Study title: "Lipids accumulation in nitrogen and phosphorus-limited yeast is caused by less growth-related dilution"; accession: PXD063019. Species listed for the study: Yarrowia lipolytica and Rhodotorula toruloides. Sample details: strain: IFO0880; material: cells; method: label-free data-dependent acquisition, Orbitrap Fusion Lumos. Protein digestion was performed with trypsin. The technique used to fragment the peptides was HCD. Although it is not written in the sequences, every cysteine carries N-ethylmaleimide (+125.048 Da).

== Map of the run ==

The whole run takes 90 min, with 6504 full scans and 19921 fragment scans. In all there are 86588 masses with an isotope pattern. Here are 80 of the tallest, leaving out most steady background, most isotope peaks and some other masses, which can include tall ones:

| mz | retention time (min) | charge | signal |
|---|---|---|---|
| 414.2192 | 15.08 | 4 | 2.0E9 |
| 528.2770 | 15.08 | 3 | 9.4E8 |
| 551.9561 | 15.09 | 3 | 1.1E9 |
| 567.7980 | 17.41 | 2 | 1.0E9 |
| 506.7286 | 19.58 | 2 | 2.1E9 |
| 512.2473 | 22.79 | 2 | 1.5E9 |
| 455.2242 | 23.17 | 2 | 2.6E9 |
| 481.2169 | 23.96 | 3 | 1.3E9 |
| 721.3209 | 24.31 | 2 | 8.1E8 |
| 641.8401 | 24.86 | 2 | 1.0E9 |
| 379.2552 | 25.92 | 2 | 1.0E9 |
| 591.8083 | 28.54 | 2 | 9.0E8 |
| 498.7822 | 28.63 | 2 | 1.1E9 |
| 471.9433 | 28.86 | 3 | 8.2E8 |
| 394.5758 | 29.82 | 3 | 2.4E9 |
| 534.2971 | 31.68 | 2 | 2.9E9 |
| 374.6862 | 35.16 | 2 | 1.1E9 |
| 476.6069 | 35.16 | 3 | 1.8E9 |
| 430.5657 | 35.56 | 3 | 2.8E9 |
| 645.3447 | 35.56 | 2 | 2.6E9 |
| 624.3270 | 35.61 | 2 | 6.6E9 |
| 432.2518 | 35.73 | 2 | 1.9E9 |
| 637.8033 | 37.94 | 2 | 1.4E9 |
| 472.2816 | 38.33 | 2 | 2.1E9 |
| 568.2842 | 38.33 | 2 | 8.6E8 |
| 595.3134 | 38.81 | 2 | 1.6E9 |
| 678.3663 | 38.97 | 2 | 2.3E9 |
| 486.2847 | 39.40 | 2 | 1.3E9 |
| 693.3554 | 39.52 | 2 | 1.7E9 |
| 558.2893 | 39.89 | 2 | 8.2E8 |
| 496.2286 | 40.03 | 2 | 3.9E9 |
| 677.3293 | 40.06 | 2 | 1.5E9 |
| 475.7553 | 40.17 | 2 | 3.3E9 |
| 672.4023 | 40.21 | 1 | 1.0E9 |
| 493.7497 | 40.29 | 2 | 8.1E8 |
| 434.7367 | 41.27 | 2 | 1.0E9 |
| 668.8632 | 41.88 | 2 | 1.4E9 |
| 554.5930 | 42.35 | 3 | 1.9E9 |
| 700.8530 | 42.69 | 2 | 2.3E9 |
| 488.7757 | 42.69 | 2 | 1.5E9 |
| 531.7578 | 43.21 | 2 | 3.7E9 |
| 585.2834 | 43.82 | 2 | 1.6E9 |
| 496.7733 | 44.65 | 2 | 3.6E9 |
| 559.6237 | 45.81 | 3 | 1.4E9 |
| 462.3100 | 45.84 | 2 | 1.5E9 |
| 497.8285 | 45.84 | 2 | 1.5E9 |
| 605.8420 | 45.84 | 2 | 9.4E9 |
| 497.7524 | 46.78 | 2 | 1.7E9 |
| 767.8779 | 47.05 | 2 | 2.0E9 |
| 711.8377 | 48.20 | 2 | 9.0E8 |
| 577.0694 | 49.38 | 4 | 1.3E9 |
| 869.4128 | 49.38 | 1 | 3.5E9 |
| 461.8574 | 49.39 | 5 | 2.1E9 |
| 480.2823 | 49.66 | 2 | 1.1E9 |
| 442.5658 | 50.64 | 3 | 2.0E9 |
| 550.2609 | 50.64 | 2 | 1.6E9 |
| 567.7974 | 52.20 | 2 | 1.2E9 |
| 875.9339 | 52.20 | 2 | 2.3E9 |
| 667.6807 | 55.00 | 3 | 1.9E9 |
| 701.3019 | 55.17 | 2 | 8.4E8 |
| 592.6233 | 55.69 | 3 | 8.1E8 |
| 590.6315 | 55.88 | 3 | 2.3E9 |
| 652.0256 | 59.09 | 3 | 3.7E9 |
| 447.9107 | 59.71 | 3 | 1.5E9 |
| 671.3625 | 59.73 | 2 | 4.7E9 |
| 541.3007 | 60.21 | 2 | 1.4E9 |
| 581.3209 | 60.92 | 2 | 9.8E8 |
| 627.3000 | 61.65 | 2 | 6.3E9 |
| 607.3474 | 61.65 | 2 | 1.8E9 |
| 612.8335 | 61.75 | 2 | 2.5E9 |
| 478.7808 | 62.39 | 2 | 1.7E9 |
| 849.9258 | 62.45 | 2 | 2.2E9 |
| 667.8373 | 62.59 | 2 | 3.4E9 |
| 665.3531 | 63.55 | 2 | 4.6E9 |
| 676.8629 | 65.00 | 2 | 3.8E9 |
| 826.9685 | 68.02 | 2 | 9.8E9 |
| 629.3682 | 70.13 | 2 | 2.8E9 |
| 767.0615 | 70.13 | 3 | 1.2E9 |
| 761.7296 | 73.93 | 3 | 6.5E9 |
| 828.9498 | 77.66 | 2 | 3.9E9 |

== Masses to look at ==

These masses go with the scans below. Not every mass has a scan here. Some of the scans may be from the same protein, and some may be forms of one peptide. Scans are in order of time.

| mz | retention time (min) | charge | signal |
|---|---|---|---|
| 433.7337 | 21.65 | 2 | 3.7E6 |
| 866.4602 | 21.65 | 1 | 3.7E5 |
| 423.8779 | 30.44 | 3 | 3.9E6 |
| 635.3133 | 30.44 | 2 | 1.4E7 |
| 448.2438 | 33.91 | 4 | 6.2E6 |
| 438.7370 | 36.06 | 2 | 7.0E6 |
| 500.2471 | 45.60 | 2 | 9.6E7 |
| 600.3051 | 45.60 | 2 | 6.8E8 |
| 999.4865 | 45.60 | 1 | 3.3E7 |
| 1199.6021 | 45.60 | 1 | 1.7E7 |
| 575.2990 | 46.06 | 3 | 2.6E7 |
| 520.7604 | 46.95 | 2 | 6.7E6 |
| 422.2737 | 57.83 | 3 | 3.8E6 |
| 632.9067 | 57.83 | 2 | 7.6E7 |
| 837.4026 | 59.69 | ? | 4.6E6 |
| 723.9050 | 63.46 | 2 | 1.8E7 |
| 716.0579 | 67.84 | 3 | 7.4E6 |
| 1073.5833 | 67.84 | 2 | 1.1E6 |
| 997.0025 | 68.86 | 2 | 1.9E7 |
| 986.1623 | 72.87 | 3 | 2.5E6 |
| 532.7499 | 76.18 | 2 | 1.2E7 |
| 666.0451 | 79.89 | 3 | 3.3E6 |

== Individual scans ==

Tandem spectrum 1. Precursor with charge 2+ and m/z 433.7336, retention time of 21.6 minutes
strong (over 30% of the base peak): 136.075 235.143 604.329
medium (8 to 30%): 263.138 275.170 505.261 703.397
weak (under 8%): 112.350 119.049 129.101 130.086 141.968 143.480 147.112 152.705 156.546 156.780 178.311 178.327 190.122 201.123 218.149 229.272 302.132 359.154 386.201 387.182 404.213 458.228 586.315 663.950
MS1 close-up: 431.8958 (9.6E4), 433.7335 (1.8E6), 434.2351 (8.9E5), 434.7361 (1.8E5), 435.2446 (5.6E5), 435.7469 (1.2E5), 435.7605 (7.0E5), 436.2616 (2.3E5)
Peak annotations: 604.329 y6, 235.143 a2, 136.075 immonium Y, 505.261 y5, 263.138 b2, 703.397 y7, 275.170 y3, 404.213 y4, 201.123 y2-NH3, 218.149 y2, 586.315 y6-H2O, 147.112 y1, 386.201 y4-H2O, 129.101 y1-H2O, 359.154 int TEGA, 130.086 y1-NH3
Putative peptide: YVVTEGAK, probability 99%

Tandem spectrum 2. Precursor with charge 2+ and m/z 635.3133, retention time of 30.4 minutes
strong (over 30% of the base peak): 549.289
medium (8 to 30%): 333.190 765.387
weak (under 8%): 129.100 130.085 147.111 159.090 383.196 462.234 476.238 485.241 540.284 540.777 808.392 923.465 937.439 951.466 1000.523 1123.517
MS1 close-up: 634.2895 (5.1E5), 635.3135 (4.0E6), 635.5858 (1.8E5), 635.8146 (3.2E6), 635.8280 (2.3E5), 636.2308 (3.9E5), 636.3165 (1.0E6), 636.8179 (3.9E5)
Peak annotations: 549.289 y9++, 333.190 y2, 937.439 b9, 147.111 y1, 540.284 y9-H2O++, 159.090 immonium W, 462.234 y3, 129.100 y1-H2O, 1123.517 b10, 540.777 y9-NH3++, 130.085 y1-NH3, 1000.523 y8, 808.392 b8
Putative peptide: GDPPRGVEEWK, probability 99%

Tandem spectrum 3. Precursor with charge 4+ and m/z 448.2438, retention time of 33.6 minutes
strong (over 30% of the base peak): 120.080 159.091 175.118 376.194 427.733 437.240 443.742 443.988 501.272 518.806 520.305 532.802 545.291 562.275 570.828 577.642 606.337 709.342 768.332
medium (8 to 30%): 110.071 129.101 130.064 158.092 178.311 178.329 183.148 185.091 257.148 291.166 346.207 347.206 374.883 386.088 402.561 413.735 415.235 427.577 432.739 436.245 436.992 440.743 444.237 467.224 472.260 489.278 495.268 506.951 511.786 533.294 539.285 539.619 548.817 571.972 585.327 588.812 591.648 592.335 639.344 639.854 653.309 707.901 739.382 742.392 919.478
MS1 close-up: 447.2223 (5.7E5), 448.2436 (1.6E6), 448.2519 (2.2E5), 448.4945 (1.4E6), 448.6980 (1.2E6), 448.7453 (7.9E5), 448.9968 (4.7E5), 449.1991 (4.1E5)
Peak annotations: 443.988 prec-NH3++++, 532.802 b9-NH3++, 427.733 b7-NH3++, 562.275 y4, 120.080 immonium F, 376.194 y3, 175.118 y1, 159.091 immonium W, 709.342 y5, 501.272 b12+++, 606.337 b10-NH3++, 545.291 y13+++, 443.742 prec-H2O++++, 639.344 y10++, 539.619 b13+++ 13C, 444.237 prec-NH3++++ 13C, 291.166 b7+++, 436.245 b7++, 539.285 b13+++, 919.478 y7, 257.148 b4++, 588.812 y9++, 739.382 y12++, 472.260 b11+++, 158.092 y1-NH3, 742.392 b12-H2O++
Putative peptide: RRAETTRPIFWSNR, probability 99%

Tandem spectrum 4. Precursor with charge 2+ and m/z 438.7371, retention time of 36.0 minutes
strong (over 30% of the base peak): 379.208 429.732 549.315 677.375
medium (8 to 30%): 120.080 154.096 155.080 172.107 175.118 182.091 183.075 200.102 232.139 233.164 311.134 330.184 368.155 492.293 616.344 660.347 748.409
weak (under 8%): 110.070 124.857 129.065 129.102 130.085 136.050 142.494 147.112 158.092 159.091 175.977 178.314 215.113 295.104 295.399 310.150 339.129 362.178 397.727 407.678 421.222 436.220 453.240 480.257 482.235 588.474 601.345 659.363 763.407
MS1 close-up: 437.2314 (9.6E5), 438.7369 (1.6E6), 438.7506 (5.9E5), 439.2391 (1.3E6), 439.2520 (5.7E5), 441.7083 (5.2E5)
Peak annotations: 429.732 prec-H2O++, 549.315 y5, 379.208 y3, 677.375 y6, 311.134 b3-NH3, 368.155 b4-NH3, 232.139 y2, 182.091 b2-H2O, 660.347 y6-NH3, 120.080 immonium F, 492.293 y4, 175.118 y1, 748.409 y7, 172.107 a2, 183.075 b2-NH3, 200.102 b2, 310.150 b3-H2O, 480.257 b5-H2O, 362.178 y3-NH3, 158.092 y1-NH3, 215.113 y2-NH3
Putative peptide: QAQGLFGR, probability 99%

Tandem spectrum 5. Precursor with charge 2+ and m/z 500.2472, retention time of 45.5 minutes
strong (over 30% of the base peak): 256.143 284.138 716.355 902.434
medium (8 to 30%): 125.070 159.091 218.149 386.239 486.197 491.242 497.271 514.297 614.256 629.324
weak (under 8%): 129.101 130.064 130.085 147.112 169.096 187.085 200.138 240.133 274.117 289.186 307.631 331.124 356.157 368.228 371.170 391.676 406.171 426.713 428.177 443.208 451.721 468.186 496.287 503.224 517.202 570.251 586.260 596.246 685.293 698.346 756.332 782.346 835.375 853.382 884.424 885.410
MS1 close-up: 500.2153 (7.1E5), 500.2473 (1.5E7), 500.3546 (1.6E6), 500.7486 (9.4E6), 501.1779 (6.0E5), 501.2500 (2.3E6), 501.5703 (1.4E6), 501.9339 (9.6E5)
Peak annotations: 716.355 y7, 902.434 y8, 256.143 a2, 284.138 b2, 386.239 y4, 491.242 prec-H2O++, 614.256 b5, 514.297 y5, 497.271 y5-NH3, 218.149 y2, 629.324 y6, 159.091 immonium W, 486.197 b4, 147.112 y1, 129.101 y1-H2O, 443.208 y8-NH3++, 130.085 y1-NH3, 884.424 y8-H2O, 371.170 b3, 451.721 y8++, 782.346 b7, 240.133 int PAA, 853.382 b8, 331.124 int SDQ, 289.186 y3, 200.138 y2-H2O, 698.346 y7-H2O, 368.228 y4-H2O, 596.246 b5-H2O, 517.202 int WSDQ, 885.410 y8-NH3, 428.177 int SDQP, 468.186 b4-H2O, 835.375 b8-H2O, 169.096 int PA, 274.117 int WS, 586.260 a5
Putative peptide: PWSDQPAAK, probability 99%

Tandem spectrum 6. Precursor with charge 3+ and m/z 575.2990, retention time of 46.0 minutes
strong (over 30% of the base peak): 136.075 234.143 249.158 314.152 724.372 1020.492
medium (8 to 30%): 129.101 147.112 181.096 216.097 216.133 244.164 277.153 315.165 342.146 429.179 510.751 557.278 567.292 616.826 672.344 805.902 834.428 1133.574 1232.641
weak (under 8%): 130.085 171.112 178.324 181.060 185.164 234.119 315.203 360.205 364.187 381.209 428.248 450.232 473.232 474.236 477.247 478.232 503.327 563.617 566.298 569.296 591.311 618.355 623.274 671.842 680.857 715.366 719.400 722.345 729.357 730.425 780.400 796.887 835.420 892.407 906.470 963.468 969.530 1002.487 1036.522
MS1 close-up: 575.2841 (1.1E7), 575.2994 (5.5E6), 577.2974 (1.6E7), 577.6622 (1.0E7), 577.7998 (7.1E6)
Peak annotations: 724.372 y13++, 249.158 a2, 1020.492 y9, 136.075 immonium Y, 1133.574 y10, 567.292 y10++, 216.097 int SQ, 805.902 y14++, 315.165 int SQV, 616.826 y11++, 277.153 b2, 510.751 y9++, 1232.641 y11, 672.344 y12-NH3++, 834.428 y7, 129.101 y1-H2O, 147.112 y1, 503.327 y4, 719.400 y6, 569.296 prec-H2O+++, 680.857 y12++, 618.355 y5, 715.366 y13-H2O++, 963.468 y8, 671.842 y12-H2O++, 360.205 y6++, 428.248 int SQVI, 1002.487 y9-H2O, 591.311 b5, 474.236 b4-H2O, 171.112 int IG, 130.085 y1-NH3, 473.232 y8-H2O++, 364.187 b3
Putative peptide: LYSQVIGEDTDSLRK, probability 99%

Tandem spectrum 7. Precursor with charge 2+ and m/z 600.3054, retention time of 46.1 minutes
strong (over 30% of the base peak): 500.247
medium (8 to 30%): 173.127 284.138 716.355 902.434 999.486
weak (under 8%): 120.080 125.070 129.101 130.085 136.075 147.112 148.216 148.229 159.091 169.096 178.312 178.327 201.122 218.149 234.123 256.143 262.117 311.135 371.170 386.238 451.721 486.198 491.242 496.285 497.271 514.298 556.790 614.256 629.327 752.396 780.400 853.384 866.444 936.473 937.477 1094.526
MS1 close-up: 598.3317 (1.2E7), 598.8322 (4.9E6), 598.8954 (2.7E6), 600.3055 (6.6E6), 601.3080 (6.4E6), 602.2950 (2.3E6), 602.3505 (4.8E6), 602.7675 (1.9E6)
Compared with scan 5, the neutral mass is about 200.12 Da heavier. The two peak together, so the shorter may have broken off the longer in the ion source. Recurring here: scan 5's y1, y2, y4, y5, y6, y7, y8 and y8++.
Peak annotations: 500.247 y9++, 716.355 y7, 999.486 y9, 902.434 y8, 173.127 a2, 284.138 int PW, 256.143 int PW-CO, 491.242 y9-H2O++, 386.238 y4, 201.122 b2, 514.298 y5, 147.112 y1, 486.198 int PWSD, 629.327 y6, 129.101 y1-H2O, 497.271 y5-NH3, 614.256 int PWSDQ, 556.790 y10++, 218.149 y2, 130.085 y1-NH3, 159.091 immonium W, 451.721 y8++, 169.096 int PA, 371.170 int PWS
Putative peptide: SLPWSDQPAAK, probability 99%

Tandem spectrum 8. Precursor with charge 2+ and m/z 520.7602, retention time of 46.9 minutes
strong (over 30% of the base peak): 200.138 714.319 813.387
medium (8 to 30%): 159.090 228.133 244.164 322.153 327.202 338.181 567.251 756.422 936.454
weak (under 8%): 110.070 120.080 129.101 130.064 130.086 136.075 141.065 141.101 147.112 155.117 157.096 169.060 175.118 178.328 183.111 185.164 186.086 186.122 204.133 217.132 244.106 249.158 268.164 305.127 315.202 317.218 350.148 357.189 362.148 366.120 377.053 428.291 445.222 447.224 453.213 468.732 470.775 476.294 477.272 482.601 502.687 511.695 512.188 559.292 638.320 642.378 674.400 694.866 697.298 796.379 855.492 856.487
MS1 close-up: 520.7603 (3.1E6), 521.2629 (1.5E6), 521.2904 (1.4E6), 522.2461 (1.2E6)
Peak annotations: 813.387 y6, 200.138 a2, 714.319 y5, 228.133 b2, 338.181 y2, 327.202 b3, 567.251 y4, 136.075 immonium Y, 120.080 immonium F, 175.118 y1, 697.298 y5-NH3, 453.213 y3
Putative peptide: NIVFNDYR, probability 99%

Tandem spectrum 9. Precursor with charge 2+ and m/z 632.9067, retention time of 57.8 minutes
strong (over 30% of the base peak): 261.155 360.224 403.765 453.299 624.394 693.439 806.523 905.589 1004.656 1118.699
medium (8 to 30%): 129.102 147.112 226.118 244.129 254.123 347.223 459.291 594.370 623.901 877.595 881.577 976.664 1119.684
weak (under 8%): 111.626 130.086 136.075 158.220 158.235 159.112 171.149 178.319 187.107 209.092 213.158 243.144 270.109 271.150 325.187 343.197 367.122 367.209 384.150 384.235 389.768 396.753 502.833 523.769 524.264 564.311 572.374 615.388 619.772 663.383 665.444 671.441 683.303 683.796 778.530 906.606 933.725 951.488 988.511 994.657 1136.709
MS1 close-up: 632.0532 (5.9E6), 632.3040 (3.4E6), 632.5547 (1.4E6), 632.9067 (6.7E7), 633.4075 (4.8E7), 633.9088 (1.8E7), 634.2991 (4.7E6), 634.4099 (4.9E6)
Peak annotations: 905.589 b8, 1004.656 b9, 806.523 b7, 261.155 y2, 403.765 b7++, 624.394 prec-NH3++, 360.224 y3, 453.299 b8++, 693.439 b6, 1118.699 b10, 129.102 y1-H2O, 147.112 y1, 976.664 a9, 877.595 a8, 244.129 y2-NH3, 459.291 y4, 594.370 b5, 623.901 prec-H2O++, 881.577 y8, 347.223 b6++, 254.123 b2-NH3, 502.833 b9++, 994.657 y9, 572.374 y5, 130.086 y1-NH3, 343.197 y3-NH3, 778.530 a7, 384.235 b3, 271.150 b2, 671.441 y6, 243.144 y2-H2O, 665.444 a6, 367.209 b3-NH3, 213.158 int IV
Putative peptide: NRIPIVLVVNK, probability 99%

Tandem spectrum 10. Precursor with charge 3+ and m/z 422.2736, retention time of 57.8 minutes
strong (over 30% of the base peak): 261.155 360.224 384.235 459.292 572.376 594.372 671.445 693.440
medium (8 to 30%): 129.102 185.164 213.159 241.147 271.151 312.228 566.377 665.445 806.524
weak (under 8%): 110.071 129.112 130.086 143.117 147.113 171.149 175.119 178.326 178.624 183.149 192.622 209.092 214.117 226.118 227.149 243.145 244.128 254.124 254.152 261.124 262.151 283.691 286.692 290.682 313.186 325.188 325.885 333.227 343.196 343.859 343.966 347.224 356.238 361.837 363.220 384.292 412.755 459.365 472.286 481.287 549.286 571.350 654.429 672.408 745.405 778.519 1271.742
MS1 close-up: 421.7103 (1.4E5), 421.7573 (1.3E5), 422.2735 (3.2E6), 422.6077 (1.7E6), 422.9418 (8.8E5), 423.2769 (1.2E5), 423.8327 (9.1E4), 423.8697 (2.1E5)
The same neutral mass as scan 9, in a different charge state and at about the same time. The peaks in common include that scan's b6++, b7, y1, y2, y3, y4, y5 and y6.
Peak annotations: 594.372 b5, 384.235 b3, 572.376 y5, 693.440 b6, 459.292 y4, 360.224 y3, 261.155 y2, 671.445 y6, 566.377 a5, 185.164 int IV-CO, 213.159 int IV, 271.151 b2, 665.445 a6, 129.102 y1-H2O, 241.147 b4++, 312.228 int VLV, 806.524 b7, 244.128 y2-NH3, 147.113 y1, 356.238 a3, 254.124 b2-NH3, 347.224 b6++, 481.287 b4, 243.145 y2-H2O, 286.692 y5++, 343.196 y3-NH3, 130.086 y1-NH3, 313.186 int VVN, 192.622 b3++, 214.117 int VN, 129.112 immonium R
Putative peptide: NRIPIVLVVNK, probability 99%

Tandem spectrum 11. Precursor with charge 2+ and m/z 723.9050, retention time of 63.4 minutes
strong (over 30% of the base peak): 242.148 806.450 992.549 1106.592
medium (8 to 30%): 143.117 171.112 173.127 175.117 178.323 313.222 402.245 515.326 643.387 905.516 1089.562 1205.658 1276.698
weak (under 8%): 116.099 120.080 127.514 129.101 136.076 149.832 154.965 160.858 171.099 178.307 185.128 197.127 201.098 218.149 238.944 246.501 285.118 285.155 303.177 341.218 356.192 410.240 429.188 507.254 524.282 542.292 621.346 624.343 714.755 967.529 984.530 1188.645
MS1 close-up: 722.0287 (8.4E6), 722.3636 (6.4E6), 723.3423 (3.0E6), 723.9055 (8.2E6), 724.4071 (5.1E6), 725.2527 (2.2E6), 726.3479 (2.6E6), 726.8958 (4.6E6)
Peak annotations: 1106.592 y9, 806.450 y6, 992.549 y8, 242.148 b3, 905.516 y7, 171.112 b2, 1205.658 y10, 643.387 y5, 143.117 a2, 1276.698 y11, 313.222 a4, 402.245 y3, 515.326 y4, 175.117 y1, 1089.562 y9-NH3, 303.177 y2, 356.192 int AAVN, 341.218 b4, 542.292 b6, 285.155 int AVN, 524.282 b6-H2O, 136.076 immonium Y
Putative peptide: VAAVNSVYQLVQR, probability 99%

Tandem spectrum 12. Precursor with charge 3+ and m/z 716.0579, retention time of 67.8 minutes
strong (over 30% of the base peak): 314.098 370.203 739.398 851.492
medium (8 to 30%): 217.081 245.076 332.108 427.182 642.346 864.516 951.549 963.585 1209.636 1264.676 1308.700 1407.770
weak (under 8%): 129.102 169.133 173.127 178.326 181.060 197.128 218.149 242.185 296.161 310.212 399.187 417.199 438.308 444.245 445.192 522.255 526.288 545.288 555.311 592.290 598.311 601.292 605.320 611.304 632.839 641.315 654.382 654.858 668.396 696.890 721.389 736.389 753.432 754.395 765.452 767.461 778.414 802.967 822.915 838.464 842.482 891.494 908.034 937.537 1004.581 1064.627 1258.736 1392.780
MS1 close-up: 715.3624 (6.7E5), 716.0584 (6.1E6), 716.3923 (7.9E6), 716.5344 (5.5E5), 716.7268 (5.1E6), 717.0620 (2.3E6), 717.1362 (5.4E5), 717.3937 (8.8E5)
Peak annotations: 739.398 y7, 851.492 y16++, 370.203 y7++, 314.098 b3-H2O, 1264.676 y12, 332.108 b3, 427.182 b4-H2O, 245.076 b2, 1308.700 b12, 642.346 y6, 951.549 y18++, 1407.770 b13, 1209.636 b11, 217.081 a2, 310.212 int LPV, 444.245 y4, 838.464 y8, 197.128 int PV, 696.890 y13++, 438.308 int PVIK, 242.185 int IK, 891.494 b17-H2O++, 218.149 y2, 129.102 y1-H2O, 721.389 y7-H2O, 445.192 b4, 908.034 y17++, 753.432 y14++, 522.255 int PPTPE, 654.858 b12++, 169.133 int PV-CO, 754.395 b7, 399.187 int TPEA, 842.482 y16-H2O++, 605.320 b11++, 1392.780 y13, 417.199 a4, 545.288 y5, 736.389 b7-H2O, 526.288 int PTEVV, 937.537 y9, 802.967 y15++, 296.161 int PPT, 641.315 b6, 632.839 y12++
Putative peptide: DESLPVIKPTEVVPPTPEAK, probability 99%

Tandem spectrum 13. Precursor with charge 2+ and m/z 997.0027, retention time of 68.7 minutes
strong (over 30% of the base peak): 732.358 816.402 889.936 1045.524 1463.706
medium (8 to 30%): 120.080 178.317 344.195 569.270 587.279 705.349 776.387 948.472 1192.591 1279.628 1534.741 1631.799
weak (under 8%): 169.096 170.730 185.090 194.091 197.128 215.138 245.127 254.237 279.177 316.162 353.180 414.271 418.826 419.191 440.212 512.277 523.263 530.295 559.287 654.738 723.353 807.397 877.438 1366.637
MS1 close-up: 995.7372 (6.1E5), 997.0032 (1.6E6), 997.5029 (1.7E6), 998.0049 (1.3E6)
Peak annotations: 1045.524 b10, 816.402 y17++, 1463.706 y15, 732.358 y15++, 889.936 y18++, 705.349 y7, 1631.799 y17, 1192.591 y12, 1279.628 y13, 344.195 b3-H2O, 587.279 int PAPSSF, 776.387 y8, 948.472 b9, 1534.741 y16, 120.080 immonium F, 316.162 y3-NH3, 197.128 b2-H2O, 419.191 int PSSF, 877.438 y9, 807.397 y17-H2O++, 530.295 b5, 723.353 y15-H2O++, 245.127 int FP, 440.212 int PAPSS, 215.138 b2, 353.180 int PAPS, 169.096 int PA, 523.263 y11++, 185.090 int PS
Putative peptide: ITFPAPSSFPATAPSTSTGR, probability 99%

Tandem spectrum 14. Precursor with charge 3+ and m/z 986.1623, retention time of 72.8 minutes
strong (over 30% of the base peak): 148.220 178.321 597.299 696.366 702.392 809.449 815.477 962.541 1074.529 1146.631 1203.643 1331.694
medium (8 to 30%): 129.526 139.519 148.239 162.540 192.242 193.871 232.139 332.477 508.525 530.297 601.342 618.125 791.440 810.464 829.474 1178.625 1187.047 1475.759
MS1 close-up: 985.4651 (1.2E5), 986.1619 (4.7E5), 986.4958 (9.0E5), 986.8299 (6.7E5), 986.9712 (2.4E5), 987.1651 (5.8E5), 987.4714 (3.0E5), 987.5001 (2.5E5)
Peak annotations: 1203.643 y12, 809.449 b8, 696.366 b7, 1146.631 y11, 1331.694 y14, 702.392 y7, 597.299 b6, 1074.529 y23++, 815.477 y8, 962.541 y9, 232.139 y2, 601.342 y6, 1178.625 b12, 791.440 b8-H2O, 1475.759 y16, 530.297 y5
Putative peptide: SAHSTLVLPNSASTN(deam)GSGAGPSFLTAANLGR, probability 85%

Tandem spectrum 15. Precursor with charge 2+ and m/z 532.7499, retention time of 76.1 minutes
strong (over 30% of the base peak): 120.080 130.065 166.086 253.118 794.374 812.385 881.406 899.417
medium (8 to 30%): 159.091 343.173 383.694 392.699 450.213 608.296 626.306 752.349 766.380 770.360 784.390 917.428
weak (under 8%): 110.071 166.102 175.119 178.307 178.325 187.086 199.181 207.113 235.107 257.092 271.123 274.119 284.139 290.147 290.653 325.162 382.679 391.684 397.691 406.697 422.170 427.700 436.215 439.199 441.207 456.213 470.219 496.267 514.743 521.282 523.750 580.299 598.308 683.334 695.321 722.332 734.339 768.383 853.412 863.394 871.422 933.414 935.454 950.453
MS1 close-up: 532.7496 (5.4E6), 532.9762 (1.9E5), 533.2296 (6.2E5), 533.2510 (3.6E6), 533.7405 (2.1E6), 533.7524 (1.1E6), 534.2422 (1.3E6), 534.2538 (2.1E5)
Peak annotations: 812.385 b6, 253.118 y2, 166.086 y1, 899.417 b7, 881.406 b7-H2O, 120.080 immonium F, 794.374 b6-H2O, 626.306 b5, 608.296 b5-H2O, 784.390 a6, 450.213 b7++, 159.091 immonium W, 343.173 b3, 871.422 a7, 235.107 y2-H2O, 397.691 b6-H2O++, 439.199 y3, 274.119 int WS, 722.332 y5, 441.207 b7-H2O++, 406.697 b6++, 598.308 a5, 284.139 int PW, 523.750 prec-H2O++, 325.162 b3-H2O, 935.454 y7, 470.219 int PWW
Putative peptide: EGRPWWSF, probability 98%

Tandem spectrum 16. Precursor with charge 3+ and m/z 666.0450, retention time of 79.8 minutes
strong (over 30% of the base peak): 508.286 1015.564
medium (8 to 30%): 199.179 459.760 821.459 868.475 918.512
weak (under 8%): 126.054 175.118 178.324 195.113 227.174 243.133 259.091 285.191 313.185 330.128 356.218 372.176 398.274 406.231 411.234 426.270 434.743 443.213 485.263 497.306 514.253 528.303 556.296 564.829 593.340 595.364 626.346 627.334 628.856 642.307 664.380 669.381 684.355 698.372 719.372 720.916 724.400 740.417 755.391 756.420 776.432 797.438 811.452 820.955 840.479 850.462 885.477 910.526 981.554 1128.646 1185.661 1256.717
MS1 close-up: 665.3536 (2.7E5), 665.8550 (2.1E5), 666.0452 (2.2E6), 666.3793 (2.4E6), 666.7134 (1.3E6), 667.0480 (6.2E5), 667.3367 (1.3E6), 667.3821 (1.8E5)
Peak annotations: 508.286 y9++, 1015.564 y9, 918.512 y8, 459.760 y8++, 868.475 b9, 821.459 y7, 199.179 a2, 227.174 b2, 411.234 y7++, 885.477 y17++, 740.417 b7, 556.296 b5, 981.554 b10, 595.364 y5, 443.213 int LEEA, 1185.661 y11, 669.381 b6, 313.185 int LAAG, 811.452 b8, 850.462 b9-H2O, 628.856 y12++, 356.218 b3, 720.916 y14++, 593.340 y11++, 330.128 int EEA, 1256.717 y12, 664.380 y13++, 243.133 int LE, 564.829 y10++, 259.091 int EE, 840.479 a9, 175.118 y1, 820.955 y16++, 485.263 b4, 1128.646 y10, 724.400 y6, 528.303 a5, 195.113 int PP, 372.176 int LEE
Putative peptide: LLEEALAAGLPPPEGLIHR, probability 99%

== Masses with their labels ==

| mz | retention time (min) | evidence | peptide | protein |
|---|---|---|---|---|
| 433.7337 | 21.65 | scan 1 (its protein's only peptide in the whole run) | YVVTEGAK | CWC16 protein (A0A2S9ZWQ9) (rests on one peptide) |
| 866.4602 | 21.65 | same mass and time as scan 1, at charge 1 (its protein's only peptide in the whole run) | YVVTEGAK | CWC16 protein (A0A2S9ZWQ9) (rests on one peptide) |
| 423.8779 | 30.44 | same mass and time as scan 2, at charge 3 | GDPPRGVEEWK | RHTO0S01e17216g1_1 (A0A061AF75) |
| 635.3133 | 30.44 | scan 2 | GDPPRGVEEWK | RHTO0S01e17216g1_1 (A0A061AF75) |
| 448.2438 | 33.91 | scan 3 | RRAETTRPIFWSNR | RHTO0S01e17216g1_1 (A0A061AF75) |
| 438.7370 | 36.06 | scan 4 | QAQGLFGR | Uncharacterized protein (A0A0K3CDJ5) |
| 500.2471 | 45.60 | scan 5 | PWSDQPAAK | RHTO0S01e17216g1_1 (A0A061AF75) |
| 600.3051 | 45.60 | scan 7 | SLPWSDQPAAK | RHTO0S01e17216g1_1 (A0A061AF75) |
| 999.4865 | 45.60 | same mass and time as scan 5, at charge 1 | PWSDQPAAK | RHTO0S01e17216g1_1 (A0A061AF75) |
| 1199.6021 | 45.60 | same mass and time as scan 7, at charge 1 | SLPWSDQPAAK | RHTO0S01e17216g1_1 (A0A061AF75) |
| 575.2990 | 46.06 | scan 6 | LYSQVIGEDTDSLRK | P-loop containing nucleoside triphosphate hydrolase protein (A0A0K3CR32) |
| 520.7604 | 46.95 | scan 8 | NIVFNDYR | RHTO0S01e17216g1_1 (A0A061AF75) |
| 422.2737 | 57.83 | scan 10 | NRIPIVLVVNK | P-loop containing nucleoside triphosphate hydrolase protein (A0A0K3CR32) |
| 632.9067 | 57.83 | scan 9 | NRIPIVLVVNK | P-loop containing nucleoside triphosphate hydrolase protein (A0A0K3CR32) |
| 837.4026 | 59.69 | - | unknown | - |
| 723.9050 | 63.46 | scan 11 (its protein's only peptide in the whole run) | VAAVNSVYQLVQR | BY PROTMAP: gi|342319140|gb|EGU11091.1| putative Clathrin-coated vesicle protein [Rhodotorula glutinis ATCC 204091] (A0A0K3C9Z6) (rests on one peptide) |
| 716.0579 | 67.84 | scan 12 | DESLPVIKPTEVVPPTPEAK | Uncharacterized protein (A0A0K3CDJ5) |
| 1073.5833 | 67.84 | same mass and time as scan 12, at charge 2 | DESLPVIKPTEVVPPTPEAK | Uncharacterized protein (A0A0K3CDJ5) |
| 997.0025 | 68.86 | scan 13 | ITFPAPSSFPATAPSTSTGR | Uncharacterized protein (A0A0K3CDJ5) |
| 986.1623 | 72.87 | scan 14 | SAHSTLVLPNSASTN(deam)GSGAGPSFLTAANLGR | Uncharacterized protein (A0A0K3CDJ5) |
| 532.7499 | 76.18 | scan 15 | EGRPWWSF | RHTO0S01e17216g1_1 (A0A061AF75) |
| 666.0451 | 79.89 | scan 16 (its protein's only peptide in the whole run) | LLEEALAAGLPPPEGLIHR | Histone acetyltransferase (A0A0K3CET3) (rests on one peptide) |

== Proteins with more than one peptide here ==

- Scans 2, 3, 5, 7, 8 and 15: 6 peptides of RHTO0S01e17216g1_1 (RHTO0S_01e17216g, A0A061AF75). These scans cover residues 14-21, 113-123, 316-329, 400-410 and 566-573 of its 599 residues.
- Scans 4, 12, 13 and 14: 4 peptides of Uncharacterized protein (FGENESH: predicted gene_5.73, A0A0K3CDJ5). These scans cover residues 87-94, 192-222, 733-752 and 967-986 of its 1440 residues.
- Scans 6, 9 and 10: 2 peptides of P-loop containing nucleoside triphosphate hydrolase protein (FGENESH: predicted gene_11.23, A0A0K3CR32). These scans cover residues 259-269 and 389-403 of its 980 residues.